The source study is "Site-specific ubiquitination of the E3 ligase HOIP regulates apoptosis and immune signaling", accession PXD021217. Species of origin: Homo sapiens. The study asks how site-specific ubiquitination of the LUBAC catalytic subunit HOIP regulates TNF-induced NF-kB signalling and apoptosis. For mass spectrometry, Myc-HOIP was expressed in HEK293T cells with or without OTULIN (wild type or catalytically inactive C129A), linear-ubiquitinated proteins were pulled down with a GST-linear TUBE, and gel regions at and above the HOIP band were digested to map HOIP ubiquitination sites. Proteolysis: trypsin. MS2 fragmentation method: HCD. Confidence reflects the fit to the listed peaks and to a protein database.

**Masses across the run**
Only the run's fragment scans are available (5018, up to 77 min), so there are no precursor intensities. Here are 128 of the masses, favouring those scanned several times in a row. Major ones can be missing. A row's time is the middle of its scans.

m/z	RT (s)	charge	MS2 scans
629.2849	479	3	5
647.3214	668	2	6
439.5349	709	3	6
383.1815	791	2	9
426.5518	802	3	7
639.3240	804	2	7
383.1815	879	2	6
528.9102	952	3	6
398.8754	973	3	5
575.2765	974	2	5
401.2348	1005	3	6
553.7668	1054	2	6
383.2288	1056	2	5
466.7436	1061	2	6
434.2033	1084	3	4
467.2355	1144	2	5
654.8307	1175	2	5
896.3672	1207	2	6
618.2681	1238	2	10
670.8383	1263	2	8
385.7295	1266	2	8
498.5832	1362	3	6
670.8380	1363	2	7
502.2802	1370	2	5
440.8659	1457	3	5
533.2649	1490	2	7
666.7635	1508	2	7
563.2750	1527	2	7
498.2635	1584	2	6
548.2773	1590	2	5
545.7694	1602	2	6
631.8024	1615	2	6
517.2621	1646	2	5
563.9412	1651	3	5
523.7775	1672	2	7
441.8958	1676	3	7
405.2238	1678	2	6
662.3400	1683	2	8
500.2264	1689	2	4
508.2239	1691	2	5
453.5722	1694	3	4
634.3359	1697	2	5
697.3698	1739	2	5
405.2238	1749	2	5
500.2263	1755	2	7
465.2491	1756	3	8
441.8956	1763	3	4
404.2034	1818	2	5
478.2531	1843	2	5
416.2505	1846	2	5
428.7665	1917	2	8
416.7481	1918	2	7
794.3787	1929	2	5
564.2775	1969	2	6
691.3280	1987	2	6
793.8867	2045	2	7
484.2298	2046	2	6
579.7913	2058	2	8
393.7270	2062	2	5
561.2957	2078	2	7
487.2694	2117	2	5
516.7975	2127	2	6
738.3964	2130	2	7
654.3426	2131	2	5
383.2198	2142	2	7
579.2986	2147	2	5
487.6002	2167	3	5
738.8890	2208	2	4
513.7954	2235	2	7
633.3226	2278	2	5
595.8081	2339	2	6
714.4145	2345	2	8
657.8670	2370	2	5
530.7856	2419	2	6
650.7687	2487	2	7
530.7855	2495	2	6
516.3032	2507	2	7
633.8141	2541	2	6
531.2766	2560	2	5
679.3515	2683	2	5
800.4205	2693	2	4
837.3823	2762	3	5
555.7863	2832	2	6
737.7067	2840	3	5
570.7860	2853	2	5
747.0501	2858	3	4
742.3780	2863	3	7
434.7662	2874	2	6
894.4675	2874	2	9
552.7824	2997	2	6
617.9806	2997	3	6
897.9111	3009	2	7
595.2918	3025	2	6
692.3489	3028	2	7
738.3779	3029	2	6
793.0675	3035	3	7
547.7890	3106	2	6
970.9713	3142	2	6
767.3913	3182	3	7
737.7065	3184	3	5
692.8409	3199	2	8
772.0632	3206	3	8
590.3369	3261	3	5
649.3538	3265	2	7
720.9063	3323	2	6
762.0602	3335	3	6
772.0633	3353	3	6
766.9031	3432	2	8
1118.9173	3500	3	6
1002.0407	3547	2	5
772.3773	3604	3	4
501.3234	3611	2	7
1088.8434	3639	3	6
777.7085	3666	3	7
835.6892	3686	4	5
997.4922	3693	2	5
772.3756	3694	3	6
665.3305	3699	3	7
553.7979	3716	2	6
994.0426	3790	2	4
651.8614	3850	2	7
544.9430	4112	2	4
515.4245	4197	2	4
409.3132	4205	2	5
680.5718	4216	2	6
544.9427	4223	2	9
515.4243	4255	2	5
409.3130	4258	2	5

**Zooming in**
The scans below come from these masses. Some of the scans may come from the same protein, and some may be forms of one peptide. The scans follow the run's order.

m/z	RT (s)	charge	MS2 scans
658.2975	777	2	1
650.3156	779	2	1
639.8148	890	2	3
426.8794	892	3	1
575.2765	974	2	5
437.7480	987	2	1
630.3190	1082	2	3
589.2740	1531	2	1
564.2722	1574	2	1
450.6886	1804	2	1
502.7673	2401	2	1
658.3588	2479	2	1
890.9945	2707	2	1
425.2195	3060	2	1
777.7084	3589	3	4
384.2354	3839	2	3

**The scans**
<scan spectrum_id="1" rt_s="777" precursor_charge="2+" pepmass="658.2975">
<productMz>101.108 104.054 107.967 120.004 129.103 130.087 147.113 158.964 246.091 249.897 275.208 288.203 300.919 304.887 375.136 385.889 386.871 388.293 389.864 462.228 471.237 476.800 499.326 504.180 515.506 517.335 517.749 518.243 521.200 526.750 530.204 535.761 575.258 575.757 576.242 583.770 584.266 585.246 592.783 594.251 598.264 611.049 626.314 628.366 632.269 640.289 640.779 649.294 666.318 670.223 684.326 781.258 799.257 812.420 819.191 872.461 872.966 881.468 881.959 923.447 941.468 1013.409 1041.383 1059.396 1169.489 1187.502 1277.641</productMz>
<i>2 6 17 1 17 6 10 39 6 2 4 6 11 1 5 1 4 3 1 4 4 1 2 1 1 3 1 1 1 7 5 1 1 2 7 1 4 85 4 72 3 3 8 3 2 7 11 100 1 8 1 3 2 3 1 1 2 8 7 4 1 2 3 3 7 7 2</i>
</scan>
Ions assigned: imm. K at 101.108 | imm. M at 104.054 | y1-H2O at 129.103 | y1-NH3 at 130.087 | y1 at 147.113 | b2 at 246.091 | y2 at 275.208 | b3 at 375.136 | y3 at 388.293 | y7-H2O^2 at 462.228 | y7^2 at 471.237 | y4-H2O at 499.326 | b4 at 504.180 | y4 at 517.335 | b8^2 at 521.200 | y8-H2O^2 at 526.750 | y8^2 at 535.761 | b9-H2O^2 at 576.242 | y9-H2O^2 at 583.770 | y9-NH3^2 at 584.266 | b9^2 at 585.246 | y9^2 at 592.783 | b5 at 632.269 | precursor-H2O^2 at 649.294 | y5-H2O at 666.318 | y5 at 684.326 | b6-H2O at 781.258 | b6 at 799.257 | y6 at 812.420 | y7-H2O at 923.447 | y7 at 941.468 | b8 at 1041.383 | b9 at 1169.489
Candidate: MNEEKEELKK and a calcium ion in place of two protons (+37.947 Da), position not fixed by the fragments [very likely, 90%]
Source protein: TNFAIP3-interacting protein 1 (TNIP1, Q15025)

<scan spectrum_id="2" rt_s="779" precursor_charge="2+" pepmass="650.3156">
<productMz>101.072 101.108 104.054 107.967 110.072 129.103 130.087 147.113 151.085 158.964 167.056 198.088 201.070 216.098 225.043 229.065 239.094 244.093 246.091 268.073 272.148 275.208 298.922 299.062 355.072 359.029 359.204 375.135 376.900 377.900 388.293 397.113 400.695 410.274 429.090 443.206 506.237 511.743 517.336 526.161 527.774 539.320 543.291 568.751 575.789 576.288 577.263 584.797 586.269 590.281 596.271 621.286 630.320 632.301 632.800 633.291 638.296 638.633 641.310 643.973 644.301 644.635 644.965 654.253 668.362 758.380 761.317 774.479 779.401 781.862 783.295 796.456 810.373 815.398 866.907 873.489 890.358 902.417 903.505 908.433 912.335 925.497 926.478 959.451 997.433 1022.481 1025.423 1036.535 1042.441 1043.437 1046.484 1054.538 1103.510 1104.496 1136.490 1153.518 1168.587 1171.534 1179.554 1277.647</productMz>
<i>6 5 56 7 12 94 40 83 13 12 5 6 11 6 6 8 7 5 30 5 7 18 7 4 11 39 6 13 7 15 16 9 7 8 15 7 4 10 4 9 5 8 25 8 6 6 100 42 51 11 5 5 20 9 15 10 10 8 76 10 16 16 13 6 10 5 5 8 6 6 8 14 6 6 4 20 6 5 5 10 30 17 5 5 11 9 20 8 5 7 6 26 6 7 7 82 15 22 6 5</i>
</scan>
Compared with scan 1, this peptide measures about 15.96 Da lighter. Shared peaks include scan 1's b2, b3, y1, y2 and y3. Shifted by that mass, divided by the ion's charge: scan 1's b8 to 1025.423, b9 to 1153.518, b9^2 to 577.263, y5 to 668.362, y6 to 796.456.
Ions assigned: imm. K at 101.108 | imm. M at 104.054 | y1-H2O at 129.103 | y1-NH3 at 130.087 | y1 at 147.113 | internal NE-CO at 216.098 | b2-NH3 at 229.065 | internal NE at 244.093 | b2 at 246.091 | y2 at 275.208 | b3 at 375.135 | y3 at 388.293 | y8^2 at 527.774 | y4 at 539.320 | b9-NH3^2 at 568.751 | y9-H2O^2 at 575.789 | y9-NH3^2 at 576.288 | b9^2 at 577.263 | y9^2 at 584.797 | precursor-H2O^2 at 641.310 | y5 at 668.362 | b6 at 761.317 | y6 at 796.456 | b7 at 912.335 | y7 at 925.497 | a8 at 997.433 | b8 at 1025.423 | y8-H2O at 1036.535 | y8 at 1054.538 | b9-NH3 at 1136.490 | b9 at 1153.518 | y9 at 1168.587
Candidate: MNEEKEELKK and a sodium ion in place of a proton (+21.982 Da), position not fixed by the fragments [very likely, 90%]
Source protein: TNFAIP3-interacting protein 1 (TNIP1, Q15025)

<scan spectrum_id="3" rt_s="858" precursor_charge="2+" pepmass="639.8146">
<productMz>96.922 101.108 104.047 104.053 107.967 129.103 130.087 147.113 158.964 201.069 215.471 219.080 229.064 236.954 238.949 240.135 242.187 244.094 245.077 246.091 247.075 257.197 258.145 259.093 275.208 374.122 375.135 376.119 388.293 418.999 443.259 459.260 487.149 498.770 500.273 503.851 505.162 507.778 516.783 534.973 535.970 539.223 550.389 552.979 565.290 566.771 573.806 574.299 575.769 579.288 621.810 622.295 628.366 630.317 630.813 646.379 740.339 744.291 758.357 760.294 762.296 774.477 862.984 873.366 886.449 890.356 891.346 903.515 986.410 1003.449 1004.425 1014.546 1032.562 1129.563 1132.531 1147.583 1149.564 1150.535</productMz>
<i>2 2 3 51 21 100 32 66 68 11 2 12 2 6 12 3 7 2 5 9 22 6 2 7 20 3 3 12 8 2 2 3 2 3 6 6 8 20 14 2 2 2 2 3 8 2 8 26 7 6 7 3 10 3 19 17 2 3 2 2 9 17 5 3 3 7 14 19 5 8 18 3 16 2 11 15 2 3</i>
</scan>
Against scan 2, this peptide measures about 21.00 Da lighter. Shared peaks include scan 2's y1, y2 and y3. Shifted by that mass, divided by the ion's charge: scan 2's b7 to 891.346, b8 to 1004.425, b9 to 1132.531, b9^2 to 566.771, y9 to 1147.583.
Ions assigned: imm. K at 101.108 | imm. M at 104.053 | y1-H2O at 129.103 | y1-NH3 at 130.087 | y1 at 147.113 | a2 at 219.080 | b2-H2O at 229.064 | internal EK-H2O at 240.135 | internal LK at 242.187 | internal N[+0.9840]E at 245.077 | b2 at 247.075 | y2-H2O at 257.197 | internal EK at 258.145 | internal EE at 259.093 | y2 at 275.208 | internal N[+0.9840]EE at 374.122 | b3 at 376.119 | y3 at 388.293 | y7-H2O^2 at 443.259 | b4-H2O at 487.149 | internal KEEL at 500.273 | b4 at 505.162 | y8-H2O^2 at 507.778 | y8^2 at 516.783 | y9-H2O^2 at 565.290 | b9^2 at 566.771 | y9^2 at 574.299 | y5-H2O at 628.366 | precursor-H2O^2 at 630.813 | y5 at 646.379 | b6-H2O at 744.291 | b6 at 762.296 | y6 at 774.477 | b7 at 891.346 | y7 at 903.515 | b8-H2O at 986.410 | b8 at 1004.425 | y8-H2O at 1014.546 | y8 at 1032.562 | y9-H2O at 1129.563 | b9 at 1132.531 | y9 at 1147.583
Candidate: MN[+0.9840]EEKEELKK [near certain, 99%]
Source protein: TNFAIP3-interacting protein 1 (TNIP1, Q15025)

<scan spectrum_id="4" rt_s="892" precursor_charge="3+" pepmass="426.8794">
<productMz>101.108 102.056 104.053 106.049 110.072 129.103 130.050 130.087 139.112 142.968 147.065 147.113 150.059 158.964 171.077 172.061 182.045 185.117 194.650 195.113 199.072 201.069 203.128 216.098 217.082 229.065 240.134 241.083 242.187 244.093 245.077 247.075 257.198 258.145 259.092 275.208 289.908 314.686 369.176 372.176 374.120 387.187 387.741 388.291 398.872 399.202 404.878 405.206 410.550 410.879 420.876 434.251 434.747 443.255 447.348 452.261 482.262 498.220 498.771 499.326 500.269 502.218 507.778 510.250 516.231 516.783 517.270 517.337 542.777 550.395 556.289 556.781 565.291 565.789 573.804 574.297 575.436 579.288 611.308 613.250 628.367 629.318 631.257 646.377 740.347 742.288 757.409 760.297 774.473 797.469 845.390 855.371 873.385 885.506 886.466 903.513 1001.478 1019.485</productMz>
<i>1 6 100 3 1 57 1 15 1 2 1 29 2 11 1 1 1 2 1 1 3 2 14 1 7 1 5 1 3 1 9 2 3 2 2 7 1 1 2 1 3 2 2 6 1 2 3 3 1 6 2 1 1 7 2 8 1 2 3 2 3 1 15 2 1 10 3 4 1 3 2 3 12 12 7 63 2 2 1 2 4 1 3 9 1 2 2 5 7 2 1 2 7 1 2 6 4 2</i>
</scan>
The same neutral mass as scan 3, in a different charge state. Recurring here: scan 3's y1, y2, y3, y5, y6, y7, y8^2 and y9^2.
Ions assigned: imm. K at 101.108 | imm. E at 102.056 | imm. M at 104.053 | y1-H2O at 129.103 | y1-NH3 at 130.087 | y1 at 147.113 | y3^2 at 194.650 | internal N[+0.9840]E-CO at 217.082 | b2-H2O at 229.065 | internal EK-H2O at 240.134 | internal EE-H2O at 241.083 | internal LK at 242.187 | internal N[+0.9840]E at 245.077 | b2 at 247.075 | y2-H2O at 257.198 | internal EK at 258.145 | internal EE at 259.092 | y2 at 275.208 | y5-H2O^2 at 314.686 | internal EEK-H2O at 369.176 | internal EEL at 372.176 | internal N[+0.9840]EE at 374.120 | internal EEK at 387.187 | y6^2 at 387.741 | y3 at 388.291 | precursor-H2O^3 at 420.876 | y7-H2O^2 at 443.255 | y7^2 at 452.261 | y4-H2O at 499.326 | internal KEEL at 500.269 | internal N[+0.9840]EEK at 502.218 | y8-H2O^2 at 507.778 | internal EEKE at 516.231 | y8^2 at 516.783 | y4 at 517.337 | y9-H2O^2 at 565.291 | y9-NH3^2 at 565.789 | y9^2 at 574.297 | y5-H2O at 628.367 | y5 at 646.377 | y6 at 774.473 | y7-H2O at 885.506 | y7 at 903.513
Candidate: MN[+0.9840]EEKEELKK [near certain, 99%]
Source protein: TNFAIP3-interacting protein 1 (TNIP1, Q15025)

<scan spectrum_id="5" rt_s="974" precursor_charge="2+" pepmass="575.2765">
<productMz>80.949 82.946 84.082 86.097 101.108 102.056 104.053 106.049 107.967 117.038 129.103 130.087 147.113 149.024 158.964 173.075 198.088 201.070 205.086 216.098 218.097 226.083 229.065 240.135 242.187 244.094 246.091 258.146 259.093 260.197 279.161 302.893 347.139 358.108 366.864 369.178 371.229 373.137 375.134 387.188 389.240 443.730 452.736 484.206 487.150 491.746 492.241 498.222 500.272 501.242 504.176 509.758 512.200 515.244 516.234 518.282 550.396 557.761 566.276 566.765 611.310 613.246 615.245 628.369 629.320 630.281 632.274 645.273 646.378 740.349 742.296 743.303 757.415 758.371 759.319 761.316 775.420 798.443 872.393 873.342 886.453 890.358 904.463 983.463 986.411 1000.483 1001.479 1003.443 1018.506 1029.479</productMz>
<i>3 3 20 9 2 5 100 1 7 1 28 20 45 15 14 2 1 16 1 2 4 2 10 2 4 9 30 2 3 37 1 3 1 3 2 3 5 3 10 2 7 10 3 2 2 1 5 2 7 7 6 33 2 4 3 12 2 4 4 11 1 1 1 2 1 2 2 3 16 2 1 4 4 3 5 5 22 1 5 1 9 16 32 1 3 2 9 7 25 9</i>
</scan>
Against scan 3, this peptide measures about 129.08 Da lighter. Shared peaks include that scan's y1. Shifted by that mass, divided by the ion's charge: that scan's b9 to 1003.443 (b8 here), y9 to 1018.506 (y8 here), y9^2 to 509.758 (y8^2 here).
Ions assigned: imm. K-NH3 at 84.082 | imm. L/I at 86.097 | imm. K at 101.108 | imm. E at 102.056 | imm. M at 104.053 | y1-H2O at 129.103 | y1-NH3 at 130.087 | y1 at 147.113 | internal NE-CO at 216.098 | a2 at 218.097 | internal NE-H2O at 226.083 | b2-NH3 at 229.065 | internal EK-H2O at 240.135 | y2-H2O at 242.187 | internal NE at 244.094 | b2 at 246.091 | internal EK at 258.146 | internal EE at 259.093 | y2 at 260.197 | a3 at 347.139 | b3-NH3 at 358.108 | internal EEK-H2O at 369.178 | y3-H2O at 371.229 | internal NEE at 373.137 | b3 at 375.134 | internal EEK at 387.188 | y3 at 389.240 | y7-H2O^2 at 443.730 | y7^2 at 452.736 | b4-NH3 at 487.150 | y4-H2O at 500.272 | y8-NH3^2 at 501.242 | b4 at 504.176 | y8^2 at 509.758 | internal EEKE at 516.234 | y4 at 518.282 | precursor-H2O^2 at 566.276 | precursor-NH3^2 at 566.765 | b5-NH3 at 615.245 | y5-H2O at 628.369 | b5 at 632.274 | y5 at 646.378 | b6-H2O at 743.303 | y6-H2O at 757.415 | b6 at 761.316 | y6 at 775.420 | y7-H2O at 886.453 | b7 at 890.358 | y7 at 904.463 | b8-NH3 at 986.411 | y8-NH3 at 1001.479 | b8 at 1003.443 | y8 at 1018.506
Candidate: MNEEKEELK [near certain, 99%]
Source protein: TNFAIP3-interacting protein 1 (TNIP1, Q15025)

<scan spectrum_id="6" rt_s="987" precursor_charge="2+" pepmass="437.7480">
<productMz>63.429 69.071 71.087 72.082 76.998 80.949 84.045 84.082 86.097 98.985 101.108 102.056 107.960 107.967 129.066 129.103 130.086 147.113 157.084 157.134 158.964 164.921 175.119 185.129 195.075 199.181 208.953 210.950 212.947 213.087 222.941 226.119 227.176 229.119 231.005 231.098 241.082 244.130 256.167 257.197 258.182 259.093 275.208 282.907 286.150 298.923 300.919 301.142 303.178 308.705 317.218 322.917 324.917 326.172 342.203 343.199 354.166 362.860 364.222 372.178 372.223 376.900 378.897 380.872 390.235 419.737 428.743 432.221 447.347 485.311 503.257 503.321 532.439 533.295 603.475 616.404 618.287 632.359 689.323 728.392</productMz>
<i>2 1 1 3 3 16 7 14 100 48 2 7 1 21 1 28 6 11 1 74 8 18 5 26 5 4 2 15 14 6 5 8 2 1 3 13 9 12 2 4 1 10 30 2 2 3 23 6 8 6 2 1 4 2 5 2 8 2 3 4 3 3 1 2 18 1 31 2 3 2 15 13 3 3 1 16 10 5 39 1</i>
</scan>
Ions assigned: imm. E-H2O at 84.045 | imm. K-NH3 at 84.082 | imm. L/I at 86.097 | imm. K at 101.108 | a1 at 102.056 | y1-H2O at 129.103 | y1-NH3 at 130.086 | y1 at 147.113 | a2 at 231.098 | b2-H2O at 241.082 | y2-H2O at 257.197 | y2-NH3 at 258.182 | b2 at 259.093 | y2 at 275.208 | y5^2 at 308.705 | internal LID at 342.203 | b3-H2O at 354.166 | y6-H2O^2 at 364.222 | b3 at 372.178 | y3-H2O at 372.223 | y3 at 390.235 | precursor-H2O^2 at 428.743 | y4-H2O at 485.311 | y4 at 503.321 | y5 at 616.404
Candidate: EELIDKK [likely, 80%]

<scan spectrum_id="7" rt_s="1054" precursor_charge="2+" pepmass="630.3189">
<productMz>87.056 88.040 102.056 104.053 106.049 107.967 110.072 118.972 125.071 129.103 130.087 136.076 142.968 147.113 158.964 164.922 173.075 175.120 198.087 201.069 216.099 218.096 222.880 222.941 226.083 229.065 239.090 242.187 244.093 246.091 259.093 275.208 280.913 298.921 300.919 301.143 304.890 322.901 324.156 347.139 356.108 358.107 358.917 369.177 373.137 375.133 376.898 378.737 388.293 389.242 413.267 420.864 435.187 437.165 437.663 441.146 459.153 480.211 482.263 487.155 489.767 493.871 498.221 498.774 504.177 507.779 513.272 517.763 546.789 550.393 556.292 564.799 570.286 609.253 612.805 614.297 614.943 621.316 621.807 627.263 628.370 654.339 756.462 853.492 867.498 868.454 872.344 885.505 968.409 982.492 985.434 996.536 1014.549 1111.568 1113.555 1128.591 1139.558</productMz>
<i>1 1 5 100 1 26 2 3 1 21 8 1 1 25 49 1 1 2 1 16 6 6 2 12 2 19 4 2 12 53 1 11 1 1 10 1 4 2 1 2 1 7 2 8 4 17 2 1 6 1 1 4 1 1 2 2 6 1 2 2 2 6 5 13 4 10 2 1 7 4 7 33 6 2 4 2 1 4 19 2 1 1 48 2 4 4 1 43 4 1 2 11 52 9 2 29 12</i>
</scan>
Ions assigned: imm. N at 87.056 | imm. E at 102.056 | imm. M at 104.053 | y1-H2O at 129.103 | y1-NH3 at 130.087 | y1 at 147.113 | internal NE-CO at 216.099 | a2 at 218.096 | internal NE-H2O at 226.083 | b2-NH3 at 229.065 | internal LK at 242.187 | internal NE at 244.093 | b2 at 246.091 | internal EE at 259.093 | y2 at 275.208 | a3 at 347.139 | b3-NH3 at 358.107 | internal KEE[-18.0106] at 369.177 | internal NEE at 373.137 | b3 at 375.133 | y6^2 at 378.737 | y3 at 388.293 | internal KEE[-18.0106]L at 482.263 | b4-NH3 at 487.155 | internal EKEE[-18.0106] at 498.221 | y8-H2O^2 at 498.774 | b4 at 504.177 | y8^2 at 507.779 | y9-NH3^2 at 556.292 | y9^2 at 564.799 | precursor-H2O^2 at 621.316 | precursor-NH3^2 at 621.807 | y5 at 628.370 | y6 at 756.462 | y7-H2O at 867.498 | b7 at 872.344 | y7 at 885.505 | b8-NH3 at 968.409 | b8 at 985.434 | y8-H2O at 996.536 | y8 at 1014.549 | y9-NH3 at 1111.568 | y9 at 1128.591
Candidate: MNEEKEE[-18.0106]LKK [toss-up, 45%]; alternatively MNEEKE[-18.0106]ELKK [toss-up, 45%]
Source protein: TNFAIP3-interacting protein 1 (TNIP1, Q15025)

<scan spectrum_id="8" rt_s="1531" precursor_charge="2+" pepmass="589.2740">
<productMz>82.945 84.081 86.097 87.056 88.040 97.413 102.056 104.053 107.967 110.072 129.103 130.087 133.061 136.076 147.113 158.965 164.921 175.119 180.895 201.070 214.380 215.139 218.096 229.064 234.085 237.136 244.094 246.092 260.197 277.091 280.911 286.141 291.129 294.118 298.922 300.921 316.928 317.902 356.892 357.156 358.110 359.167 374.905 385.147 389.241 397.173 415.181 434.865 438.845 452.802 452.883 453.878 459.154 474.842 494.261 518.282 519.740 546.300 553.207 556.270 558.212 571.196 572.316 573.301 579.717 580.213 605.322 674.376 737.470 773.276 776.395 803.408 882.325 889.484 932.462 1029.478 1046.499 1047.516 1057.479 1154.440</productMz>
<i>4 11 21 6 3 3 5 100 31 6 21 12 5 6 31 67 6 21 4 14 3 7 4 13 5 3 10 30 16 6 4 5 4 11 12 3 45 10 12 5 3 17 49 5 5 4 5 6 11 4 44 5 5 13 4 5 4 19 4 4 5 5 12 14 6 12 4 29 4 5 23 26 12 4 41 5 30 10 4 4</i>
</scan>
Relative to scan 5, the neutral mass is about 27.99 Da heavier. Shared peaks include that scan's b2, y1, y2, y3 and y4. Shifted by that mass: scan 5's y5 to 674.376, y6 to 803.408, y7 to 932.462, y8 to 1046.499.
Ions assigned: imm. K-NH3 at 84.081 | imm. L/I at 86.097 | imm. N at 87.056 | imm. E at 102.056 | imm. M at 104.053 | y1-H2O at 129.103 | y1-NH3 at 130.087 | y1 at 147.113 | a2 at 218.096 | b2-NH3 at 229.064 | b2 at 246.092 | y2 at 260.197 | b3-NH3 at 358.110 | y3 at 389.241 | internal EEK[+27.9949]-H2O at 397.173 | internal EEK[+27.9949] at 415.181 | y4 at 518.282 | y5 at 674.376 | y6 at 803.408 | y7 at 932.462 | y8-NH3 at 1029.478 | y8 at 1046.499
Candidate: MNEEK[+27.9949]EELK [very likely, 90%]
Source protein: TNFAIP3-interacting protein 1 (TNIP1, Q15025)

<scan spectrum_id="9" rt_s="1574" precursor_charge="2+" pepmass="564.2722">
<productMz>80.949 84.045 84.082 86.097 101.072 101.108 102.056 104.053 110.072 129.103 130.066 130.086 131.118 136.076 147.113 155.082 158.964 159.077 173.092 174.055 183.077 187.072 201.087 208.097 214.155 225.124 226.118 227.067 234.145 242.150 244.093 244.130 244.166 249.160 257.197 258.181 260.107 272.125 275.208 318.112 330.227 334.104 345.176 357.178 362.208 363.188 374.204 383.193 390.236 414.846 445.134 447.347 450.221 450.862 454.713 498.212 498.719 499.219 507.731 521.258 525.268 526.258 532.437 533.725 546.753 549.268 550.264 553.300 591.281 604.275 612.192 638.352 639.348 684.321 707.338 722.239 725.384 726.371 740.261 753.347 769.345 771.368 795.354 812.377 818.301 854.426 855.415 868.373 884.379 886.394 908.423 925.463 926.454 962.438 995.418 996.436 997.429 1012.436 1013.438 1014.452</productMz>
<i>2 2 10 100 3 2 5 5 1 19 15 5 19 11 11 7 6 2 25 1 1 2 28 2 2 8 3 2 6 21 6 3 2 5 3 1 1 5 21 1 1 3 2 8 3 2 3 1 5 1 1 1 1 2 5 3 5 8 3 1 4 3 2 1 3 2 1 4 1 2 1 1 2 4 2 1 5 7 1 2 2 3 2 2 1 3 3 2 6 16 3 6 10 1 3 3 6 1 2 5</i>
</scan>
Ions assigned: imm. Q-NH3 at 84.045 | imm. K-NH3 at 84.082 | imm. L/I at 86.097 | imm. Q at 101.072 | imm. K at 101.108 | y1-H2O at 129.103 | y1-NH3 at 130.086 | imm. Y at 136.076 | y1 at 147.113 | a2 at 214.155 | b2-NH3 at 225.124 | b2 at 242.150 | internal QD at 244.093 | internal DK at 244.130 | y2-H2O at 257.197 | y2-NH3 at 258.181 | y2 at 275.208 | internal DW[+31.9898] at 334.104 | b3 at 357.178 | y3 at 390.236 | y7-NH3^2 at 499.219 | y7^2 at 507.731 | y4 at 553.300 | internal DW[+31.9898]YD at 612.192 | y5 at 771.368 | y6 at 886.394 | y7-H2O at 996.436 | y7-NH3 at 997.429 | y7 at 1014.452
Candidate: IQDW[+31.9898]YDKK [very likely, 90%]
Source protein: Keratin, type I cytoskeletal 9 (KRT9, P35527) (or a close relative), a common contaminant

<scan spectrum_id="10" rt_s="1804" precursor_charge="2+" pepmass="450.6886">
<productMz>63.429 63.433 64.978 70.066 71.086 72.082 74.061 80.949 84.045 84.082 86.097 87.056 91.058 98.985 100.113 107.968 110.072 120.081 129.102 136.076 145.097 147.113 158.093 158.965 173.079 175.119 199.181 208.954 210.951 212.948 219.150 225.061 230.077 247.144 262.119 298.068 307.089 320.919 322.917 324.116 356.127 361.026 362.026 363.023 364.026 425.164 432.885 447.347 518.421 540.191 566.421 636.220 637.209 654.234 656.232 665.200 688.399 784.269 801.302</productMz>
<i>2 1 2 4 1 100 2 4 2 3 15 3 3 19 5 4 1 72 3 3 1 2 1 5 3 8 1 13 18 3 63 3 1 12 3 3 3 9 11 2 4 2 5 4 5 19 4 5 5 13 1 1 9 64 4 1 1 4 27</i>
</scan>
Ions assigned: imm. V at 72.082 | imm. T at 74.061 | imm. N at 87.056 | imm. F at 120.081 | y1-NH3 at 158.093 | y1 at 175.119 | a2 at 219.150 | internal ND at 230.077 | b2 at 247.144 | internal FN at 262.119 | y2-NH3 at 307.089 | y2 at 324.116 | y3 at 425.164 | y4 at 540.191 | y5-H2O at 636.220 | y5-NH3 at 637.209 | y5 at 654.234 | y6-NH3 at 784.269 | y6 at 801.302
Candidate: VFNDTC[+45.9877]R [very likely, 90%]
Source protein: Leucine-rich PPR motif-containing protein, mitochondrial (LRPPRC, P42704)

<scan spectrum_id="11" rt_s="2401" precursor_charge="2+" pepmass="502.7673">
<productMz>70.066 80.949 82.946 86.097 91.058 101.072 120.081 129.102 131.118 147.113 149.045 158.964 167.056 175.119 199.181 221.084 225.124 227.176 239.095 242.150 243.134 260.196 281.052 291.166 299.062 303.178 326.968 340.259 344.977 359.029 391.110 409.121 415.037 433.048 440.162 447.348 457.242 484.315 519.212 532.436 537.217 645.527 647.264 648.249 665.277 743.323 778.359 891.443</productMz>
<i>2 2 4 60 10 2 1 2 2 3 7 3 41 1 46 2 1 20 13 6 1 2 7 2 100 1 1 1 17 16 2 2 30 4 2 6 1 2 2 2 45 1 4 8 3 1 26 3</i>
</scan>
Ions assigned: imm. P at 70.066 | imm. L/I at 86.097 | imm. Q at 101.072 | y1-H2O at 129.102 | y1 at 147.113 | a2 at 199.181 | b2 at 227.176 | internal LQ at 242.150 | y3 at 291.166 | b3 at 340.259 | internal PC[+45.9877]GS at 391.110 | y4 at 440.162 | y5-H2O at 519.212 | y5 at 537.217 | y6-H2O at 647.264 | y6-NH3 at 648.249 | y6 at 665.277 | y7 at 778.359 | y8 at 891.443
Candidate: IILQPC[+45.9877]GSK [very likely, 90%]
Source protein: Corneodesmosin (CDSN, Q15517), a common contaminant

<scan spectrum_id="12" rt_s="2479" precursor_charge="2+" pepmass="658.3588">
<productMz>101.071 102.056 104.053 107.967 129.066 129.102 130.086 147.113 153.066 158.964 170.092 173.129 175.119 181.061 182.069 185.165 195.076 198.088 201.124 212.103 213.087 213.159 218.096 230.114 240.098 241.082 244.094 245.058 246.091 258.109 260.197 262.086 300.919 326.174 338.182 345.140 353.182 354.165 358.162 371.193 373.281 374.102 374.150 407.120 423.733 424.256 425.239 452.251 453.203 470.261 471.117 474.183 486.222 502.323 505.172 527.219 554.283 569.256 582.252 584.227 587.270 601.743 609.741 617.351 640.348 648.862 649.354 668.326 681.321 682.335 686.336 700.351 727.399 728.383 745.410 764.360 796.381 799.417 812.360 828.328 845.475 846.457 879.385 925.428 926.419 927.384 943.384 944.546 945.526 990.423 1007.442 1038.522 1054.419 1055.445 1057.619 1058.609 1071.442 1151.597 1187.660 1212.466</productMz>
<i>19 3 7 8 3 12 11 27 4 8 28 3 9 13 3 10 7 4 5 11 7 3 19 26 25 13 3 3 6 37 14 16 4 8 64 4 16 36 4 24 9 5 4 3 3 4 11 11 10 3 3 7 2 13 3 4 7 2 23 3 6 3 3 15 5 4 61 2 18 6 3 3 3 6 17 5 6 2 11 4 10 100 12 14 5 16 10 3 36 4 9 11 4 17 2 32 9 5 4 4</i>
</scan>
Ions assigned: a1 at 101.071 | imm. E at 102.056 | y1-H2O at 129.102 | y1-NH3 at 130.086 | y1 at 147.113 | internal VT-CO at 173.129 | internal LV-CO at 185.165 | internal VT at 201.124 | internal LV at 213.159 | a2 at 230.114 | b2-H2O at 240.098 | b2-NH3 at 241.082 | internal QN[+0.9840] at 244.094 | b2 at 258.109 | y2 at 260.197 | internal TQN[+0.9840] at 345.140 | b3-H2O at 353.182 | b3-NH3 at 354.165 | internal N[+0.9840]EL at 358.162 | b3 at 371.193 | y3 at 373.281 | y7^2 at 423.733 | b4-H2O at 452.251 | b4 at 470.261 | internal TQN[+0.9840]E at 474.183 | internal QN[+0.9840]EL at 486.222 | y4 at 502.323 | b5-NH3 at 554.283 | y5 at 617.351 | precursor-H2O^2 at 649.354 | b6-NH3 at 682.335 | y6-H2O at 727.399 | y6-NH3 at 728.383 | y6 at 745.410 | b7-H2O at 796.381 | y7 at 846.457 | b8-H2O at 925.428 | b8-NH3 at 926.419 | y8 at 945.526 | y9 at 1058.609 | b10-H2O at 1151.597 | y10 at 1187.660
Candidate: QELVTQN[+0.9840]ELLK [near certain, 98%]
Source protein: TNFAIP3-interacting protein 1 (TNIP1, Q15025)

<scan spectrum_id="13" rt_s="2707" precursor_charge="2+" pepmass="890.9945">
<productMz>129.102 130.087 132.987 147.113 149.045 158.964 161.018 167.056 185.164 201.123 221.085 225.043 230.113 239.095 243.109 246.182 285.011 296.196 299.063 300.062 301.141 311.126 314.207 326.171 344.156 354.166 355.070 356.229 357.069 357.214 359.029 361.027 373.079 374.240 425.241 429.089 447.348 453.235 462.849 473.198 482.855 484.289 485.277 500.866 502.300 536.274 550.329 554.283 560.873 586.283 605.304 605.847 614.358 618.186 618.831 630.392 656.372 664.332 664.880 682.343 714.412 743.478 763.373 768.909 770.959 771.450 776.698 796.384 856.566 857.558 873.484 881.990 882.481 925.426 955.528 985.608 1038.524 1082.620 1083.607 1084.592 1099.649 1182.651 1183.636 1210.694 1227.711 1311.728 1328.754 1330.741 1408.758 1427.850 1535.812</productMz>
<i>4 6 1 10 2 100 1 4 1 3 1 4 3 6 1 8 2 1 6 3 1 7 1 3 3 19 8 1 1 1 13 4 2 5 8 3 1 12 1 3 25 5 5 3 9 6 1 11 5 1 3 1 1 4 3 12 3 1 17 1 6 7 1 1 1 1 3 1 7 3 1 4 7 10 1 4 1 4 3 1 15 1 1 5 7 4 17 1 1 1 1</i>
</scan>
Ions assigned: y1-H2O at 129.102 | y1-NH3 at 130.087 | y1 at 147.113 | internal VT at 201.123 | internal TQ at 230.113 | internal QN at 243.109 | y2 at 246.182 | internal LVT-H2O at 296.196 | internal LVT at 314.207 | a3 at 326.171 | internal TQN at 344.156 | b3 at 354.166 | y3-H2O at 356.229 | y3-NH3 at 357.214 | y3 at 374.240 | a4 at 425.241 | b4 at 453.235 | internal TQNE at 473.198 | y4-H2O at 484.289 | y4-NH3 at 485.277 | y4 at 502.300 | b5-H2O at 536.274 | y9^2 at 550.329 | b5 at 554.283 | y10-NH3^2 at 605.847 | y10^2 at 614.358 | y5 at 630.392 | y11-NH3^2 at 656.372 | b6-H2O at 664.332 | y11^2 at 664.880 | b6 at 682.343 | y12^2 at 714.412 | y6 at 743.478 | y13^2 at 770.959 | b7 at 796.384 | y7 at 856.566 | precursor-H2O^2 at 881.990 | precursor-NH3^2 at 882.481 | b8 at 925.426 | y8 at 985.608 | y9-NH3 at 1082.620 | y9 at 1099.649 | y10-NH3 at 1210.694 | y10 at 1227.711 | y11-NH3 at 1311.728 | y11 at 1328.754 | b13 at 1535.812
Candidate: [-17.0265]-QELVTQNELLKQQVK [near certain, 99%]
Source protein: TNFAIP3-interacting protein 1 (TNIP1, Q15025)

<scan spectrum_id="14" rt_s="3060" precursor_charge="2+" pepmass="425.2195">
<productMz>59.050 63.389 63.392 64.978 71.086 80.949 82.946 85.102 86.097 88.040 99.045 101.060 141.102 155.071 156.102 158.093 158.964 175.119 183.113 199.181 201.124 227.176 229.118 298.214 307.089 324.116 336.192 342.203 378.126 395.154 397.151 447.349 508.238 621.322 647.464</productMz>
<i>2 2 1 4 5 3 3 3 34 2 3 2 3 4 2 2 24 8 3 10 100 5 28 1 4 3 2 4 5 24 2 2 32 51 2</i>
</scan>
Ions assigned: imm. L/I at 86.097 | a1 at 88.040 | y1-NH3 at 158.093 | y1 at 175.119 | internal IL-CO at 199.181 | a2 at 201.124 | internal IL at 227.176 | b2 at 229.118 | internal LIA at 298.214 | y2-NH3 at 307.089 | y2 at 324.116 | b3 at 342.203 | y3-NH3 at 378.126 | y3 at 395.154 | y4 at 508.238 | y5 at 621.322
Candidate: DILIAC[+45.9877]R [very likely, 90%]
Source protein: Leucine-rich PPR motif-containing protein, mitochondrial (LRPPRC, P42704)

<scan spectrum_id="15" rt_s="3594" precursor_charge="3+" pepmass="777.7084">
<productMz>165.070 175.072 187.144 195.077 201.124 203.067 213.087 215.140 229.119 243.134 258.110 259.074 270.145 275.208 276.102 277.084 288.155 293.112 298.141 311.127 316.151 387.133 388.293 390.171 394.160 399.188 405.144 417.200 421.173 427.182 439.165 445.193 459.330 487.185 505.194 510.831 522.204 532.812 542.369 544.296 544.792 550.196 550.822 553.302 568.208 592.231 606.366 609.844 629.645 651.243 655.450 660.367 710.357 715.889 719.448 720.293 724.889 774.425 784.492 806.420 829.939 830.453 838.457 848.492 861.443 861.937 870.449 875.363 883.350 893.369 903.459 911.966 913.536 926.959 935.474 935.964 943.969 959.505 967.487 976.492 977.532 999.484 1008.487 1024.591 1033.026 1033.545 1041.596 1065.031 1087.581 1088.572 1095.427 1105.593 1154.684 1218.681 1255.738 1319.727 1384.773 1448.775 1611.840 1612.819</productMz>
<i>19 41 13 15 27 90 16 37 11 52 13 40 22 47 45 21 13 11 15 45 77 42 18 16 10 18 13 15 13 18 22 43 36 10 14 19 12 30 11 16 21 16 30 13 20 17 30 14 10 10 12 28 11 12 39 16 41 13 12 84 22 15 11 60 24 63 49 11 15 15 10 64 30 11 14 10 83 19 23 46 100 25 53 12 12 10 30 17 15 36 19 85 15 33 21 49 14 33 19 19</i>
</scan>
Ions assigned: a2 at 175.072 | internal TL-CO at 187.144 | internal DL-CO at 201.124 | b2 at 203.067 | internal TL at 215.140 | internal DL at 229.119 | internal LE at 243.134 | internal QE at 258.110 | internal EM[+15.9949]-H2O at 259.074 | y2 at 275.208 | internal M[+15.9949]Q at 276.102 | internal EM[+15.9949] at 277.084 | a3 at 288.155 | internal YE at 293.112 | b3-H2O at 298.141 | b3 at 316.151 | internal EM[+15.9949]Q-H2O at 387.133 | y3 at 388.293 | internal LEM[+15.9949] at 390.171 | internal YET at 394.160 | internal EM[+15.9949]Q at 405.144 | a4 at 417.200 | internal QYE at 421.173 | b4-H2O at 427.182 | internal M[+15.9949]QY at 439.165 | b4 at 445.193 | y4 at 459.330 | internal DLEM[+15.9949] at 505.194 | y5-CH4SO at 542.369 | y9-H2O^2 at 544.296 | y9-NH3^2 at 544.792 | y9^2 at 553.302 | internal EM[+15.9949]QY at 568.208 | b5 at 592.231 | y5 at 606.366 | y10^2 at 609.844 | y6-CH4SO at 655.450 | y11^2 at 660.367 | y17^3 at 710.357 | y12-H2O^2 at 715.889 | y6 at 719.448 | b6 at 720.293 | y12^2 at 724.889 | y13-CH4SO^2 at 774.425 | y7-CH4SO at 784.492 | y13^2 at 806.420 | y7 at 848.492 | y14-H2O^2 at 861.443 | y14-NH3^2 at 861.937 | y14^2 at 870.449 | b7 at 883.350 | y15-CH4SO^2 at 911.966 | y8-CH4SO at 913.536 | y15^2 at 943.969 | y16-CH4SO^2 at 976.492 | y8 at 977.532 | y16-H2O^2 at 999.484 | y16^2 at 1008.487 | y17-CH4SO^2 at 1033.026 | y9-CH4SO at 1041.596 | y17^2 at 1065.031 | y9-H2O at 1087.581 | y9-NH3 at 1088.572 | b9-H2O at 1095.427 | y9 at 1105.593 | y10-CH4SO at 1154.684 | y10 at 1218.681 | y11 at 1319.727 | y12-CH4SO at 1384.773 | y12 at 1448.775 | y13 at 1611.840
Candidate: SDLEM[+15.9949]QYETLQEELM[+15.9949]ALKK [near certain, 99%]
Source protein: Keratin, type I cytoskeletal 9 (KRT9, P35527) (or a close relative), a common contaminant

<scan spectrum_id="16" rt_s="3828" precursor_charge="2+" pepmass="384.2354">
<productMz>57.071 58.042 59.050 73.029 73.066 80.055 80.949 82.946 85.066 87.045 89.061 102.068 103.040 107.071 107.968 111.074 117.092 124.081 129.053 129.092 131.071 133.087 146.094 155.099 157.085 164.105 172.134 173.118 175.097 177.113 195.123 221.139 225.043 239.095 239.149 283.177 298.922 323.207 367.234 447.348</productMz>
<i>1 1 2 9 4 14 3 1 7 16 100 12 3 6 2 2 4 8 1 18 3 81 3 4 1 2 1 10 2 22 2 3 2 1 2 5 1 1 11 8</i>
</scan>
Ions assigned: none
Candidate: unassigned

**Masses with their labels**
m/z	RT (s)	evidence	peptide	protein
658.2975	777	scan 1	MNEEKEELKK plus a calcium ion in place of two protons (+37.947 Da), site not determined	TNIP1
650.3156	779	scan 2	MNEEKEELKK, carrying a sodium ion in place of a proton (+21.982 Da) at an undetermined site	TNIP1
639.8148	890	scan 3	MN[+0.9840]EEKEELKK	TNIP1
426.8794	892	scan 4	MN[+0.9840]EEKEELKK	TNIP1
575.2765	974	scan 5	MNEEKEELK	TNIP1
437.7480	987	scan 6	EELIDKK (uncertain)	-
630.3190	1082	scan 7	MNEEKEE[-18.0106]LKK (site uncertain)	TNIP1
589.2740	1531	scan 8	MNEEK[+27.9949]EELK	TNIP1
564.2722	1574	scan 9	IQDW[+31.9898]YDKK	KRT9 (or a close relative), a contaminant
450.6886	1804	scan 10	VFNDTC[+45.9877]R	LRPPRC
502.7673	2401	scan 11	IILQPC[+45.9877]GSK	CDSN, a contaminant
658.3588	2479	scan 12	QELVTQN[+0.9840]ELLK	TNIP1
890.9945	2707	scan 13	[-17.0265]-QELVTQNELLKQQVK	TNIP1
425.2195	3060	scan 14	DILIAC[+45.9877]R	LRPPRC
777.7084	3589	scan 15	SDLEM[+15.9949]QYETLQEELM[+15.9949]ALKK	KRT9 (or a close relative), a contaminant
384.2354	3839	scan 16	unlabelled	-

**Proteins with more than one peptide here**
- Scans 1, 2, 3, 4, 5, 7, 8, 12 and 13: 4 peptides of TNFAIP3-interacting protein 1 (TNIP1, Q15025). These scans cover residues 453-467 and 483-492 of its 636 residues.
- Scans 9 and 15: 2 peptides of Keratin, type I cytoskeletal 9 (KRT9, P35527), a common contaminant. These scans cover residues 185-192 and 272-290 of its 623 residues.
- Scans 10 and 14: 2 peptides of Leucine-rich PPR motif-containing protein, mitochondrial (LRPPRC, P42704). These scans cover residues 108-114 and 1038-1044 of its 1394 residues.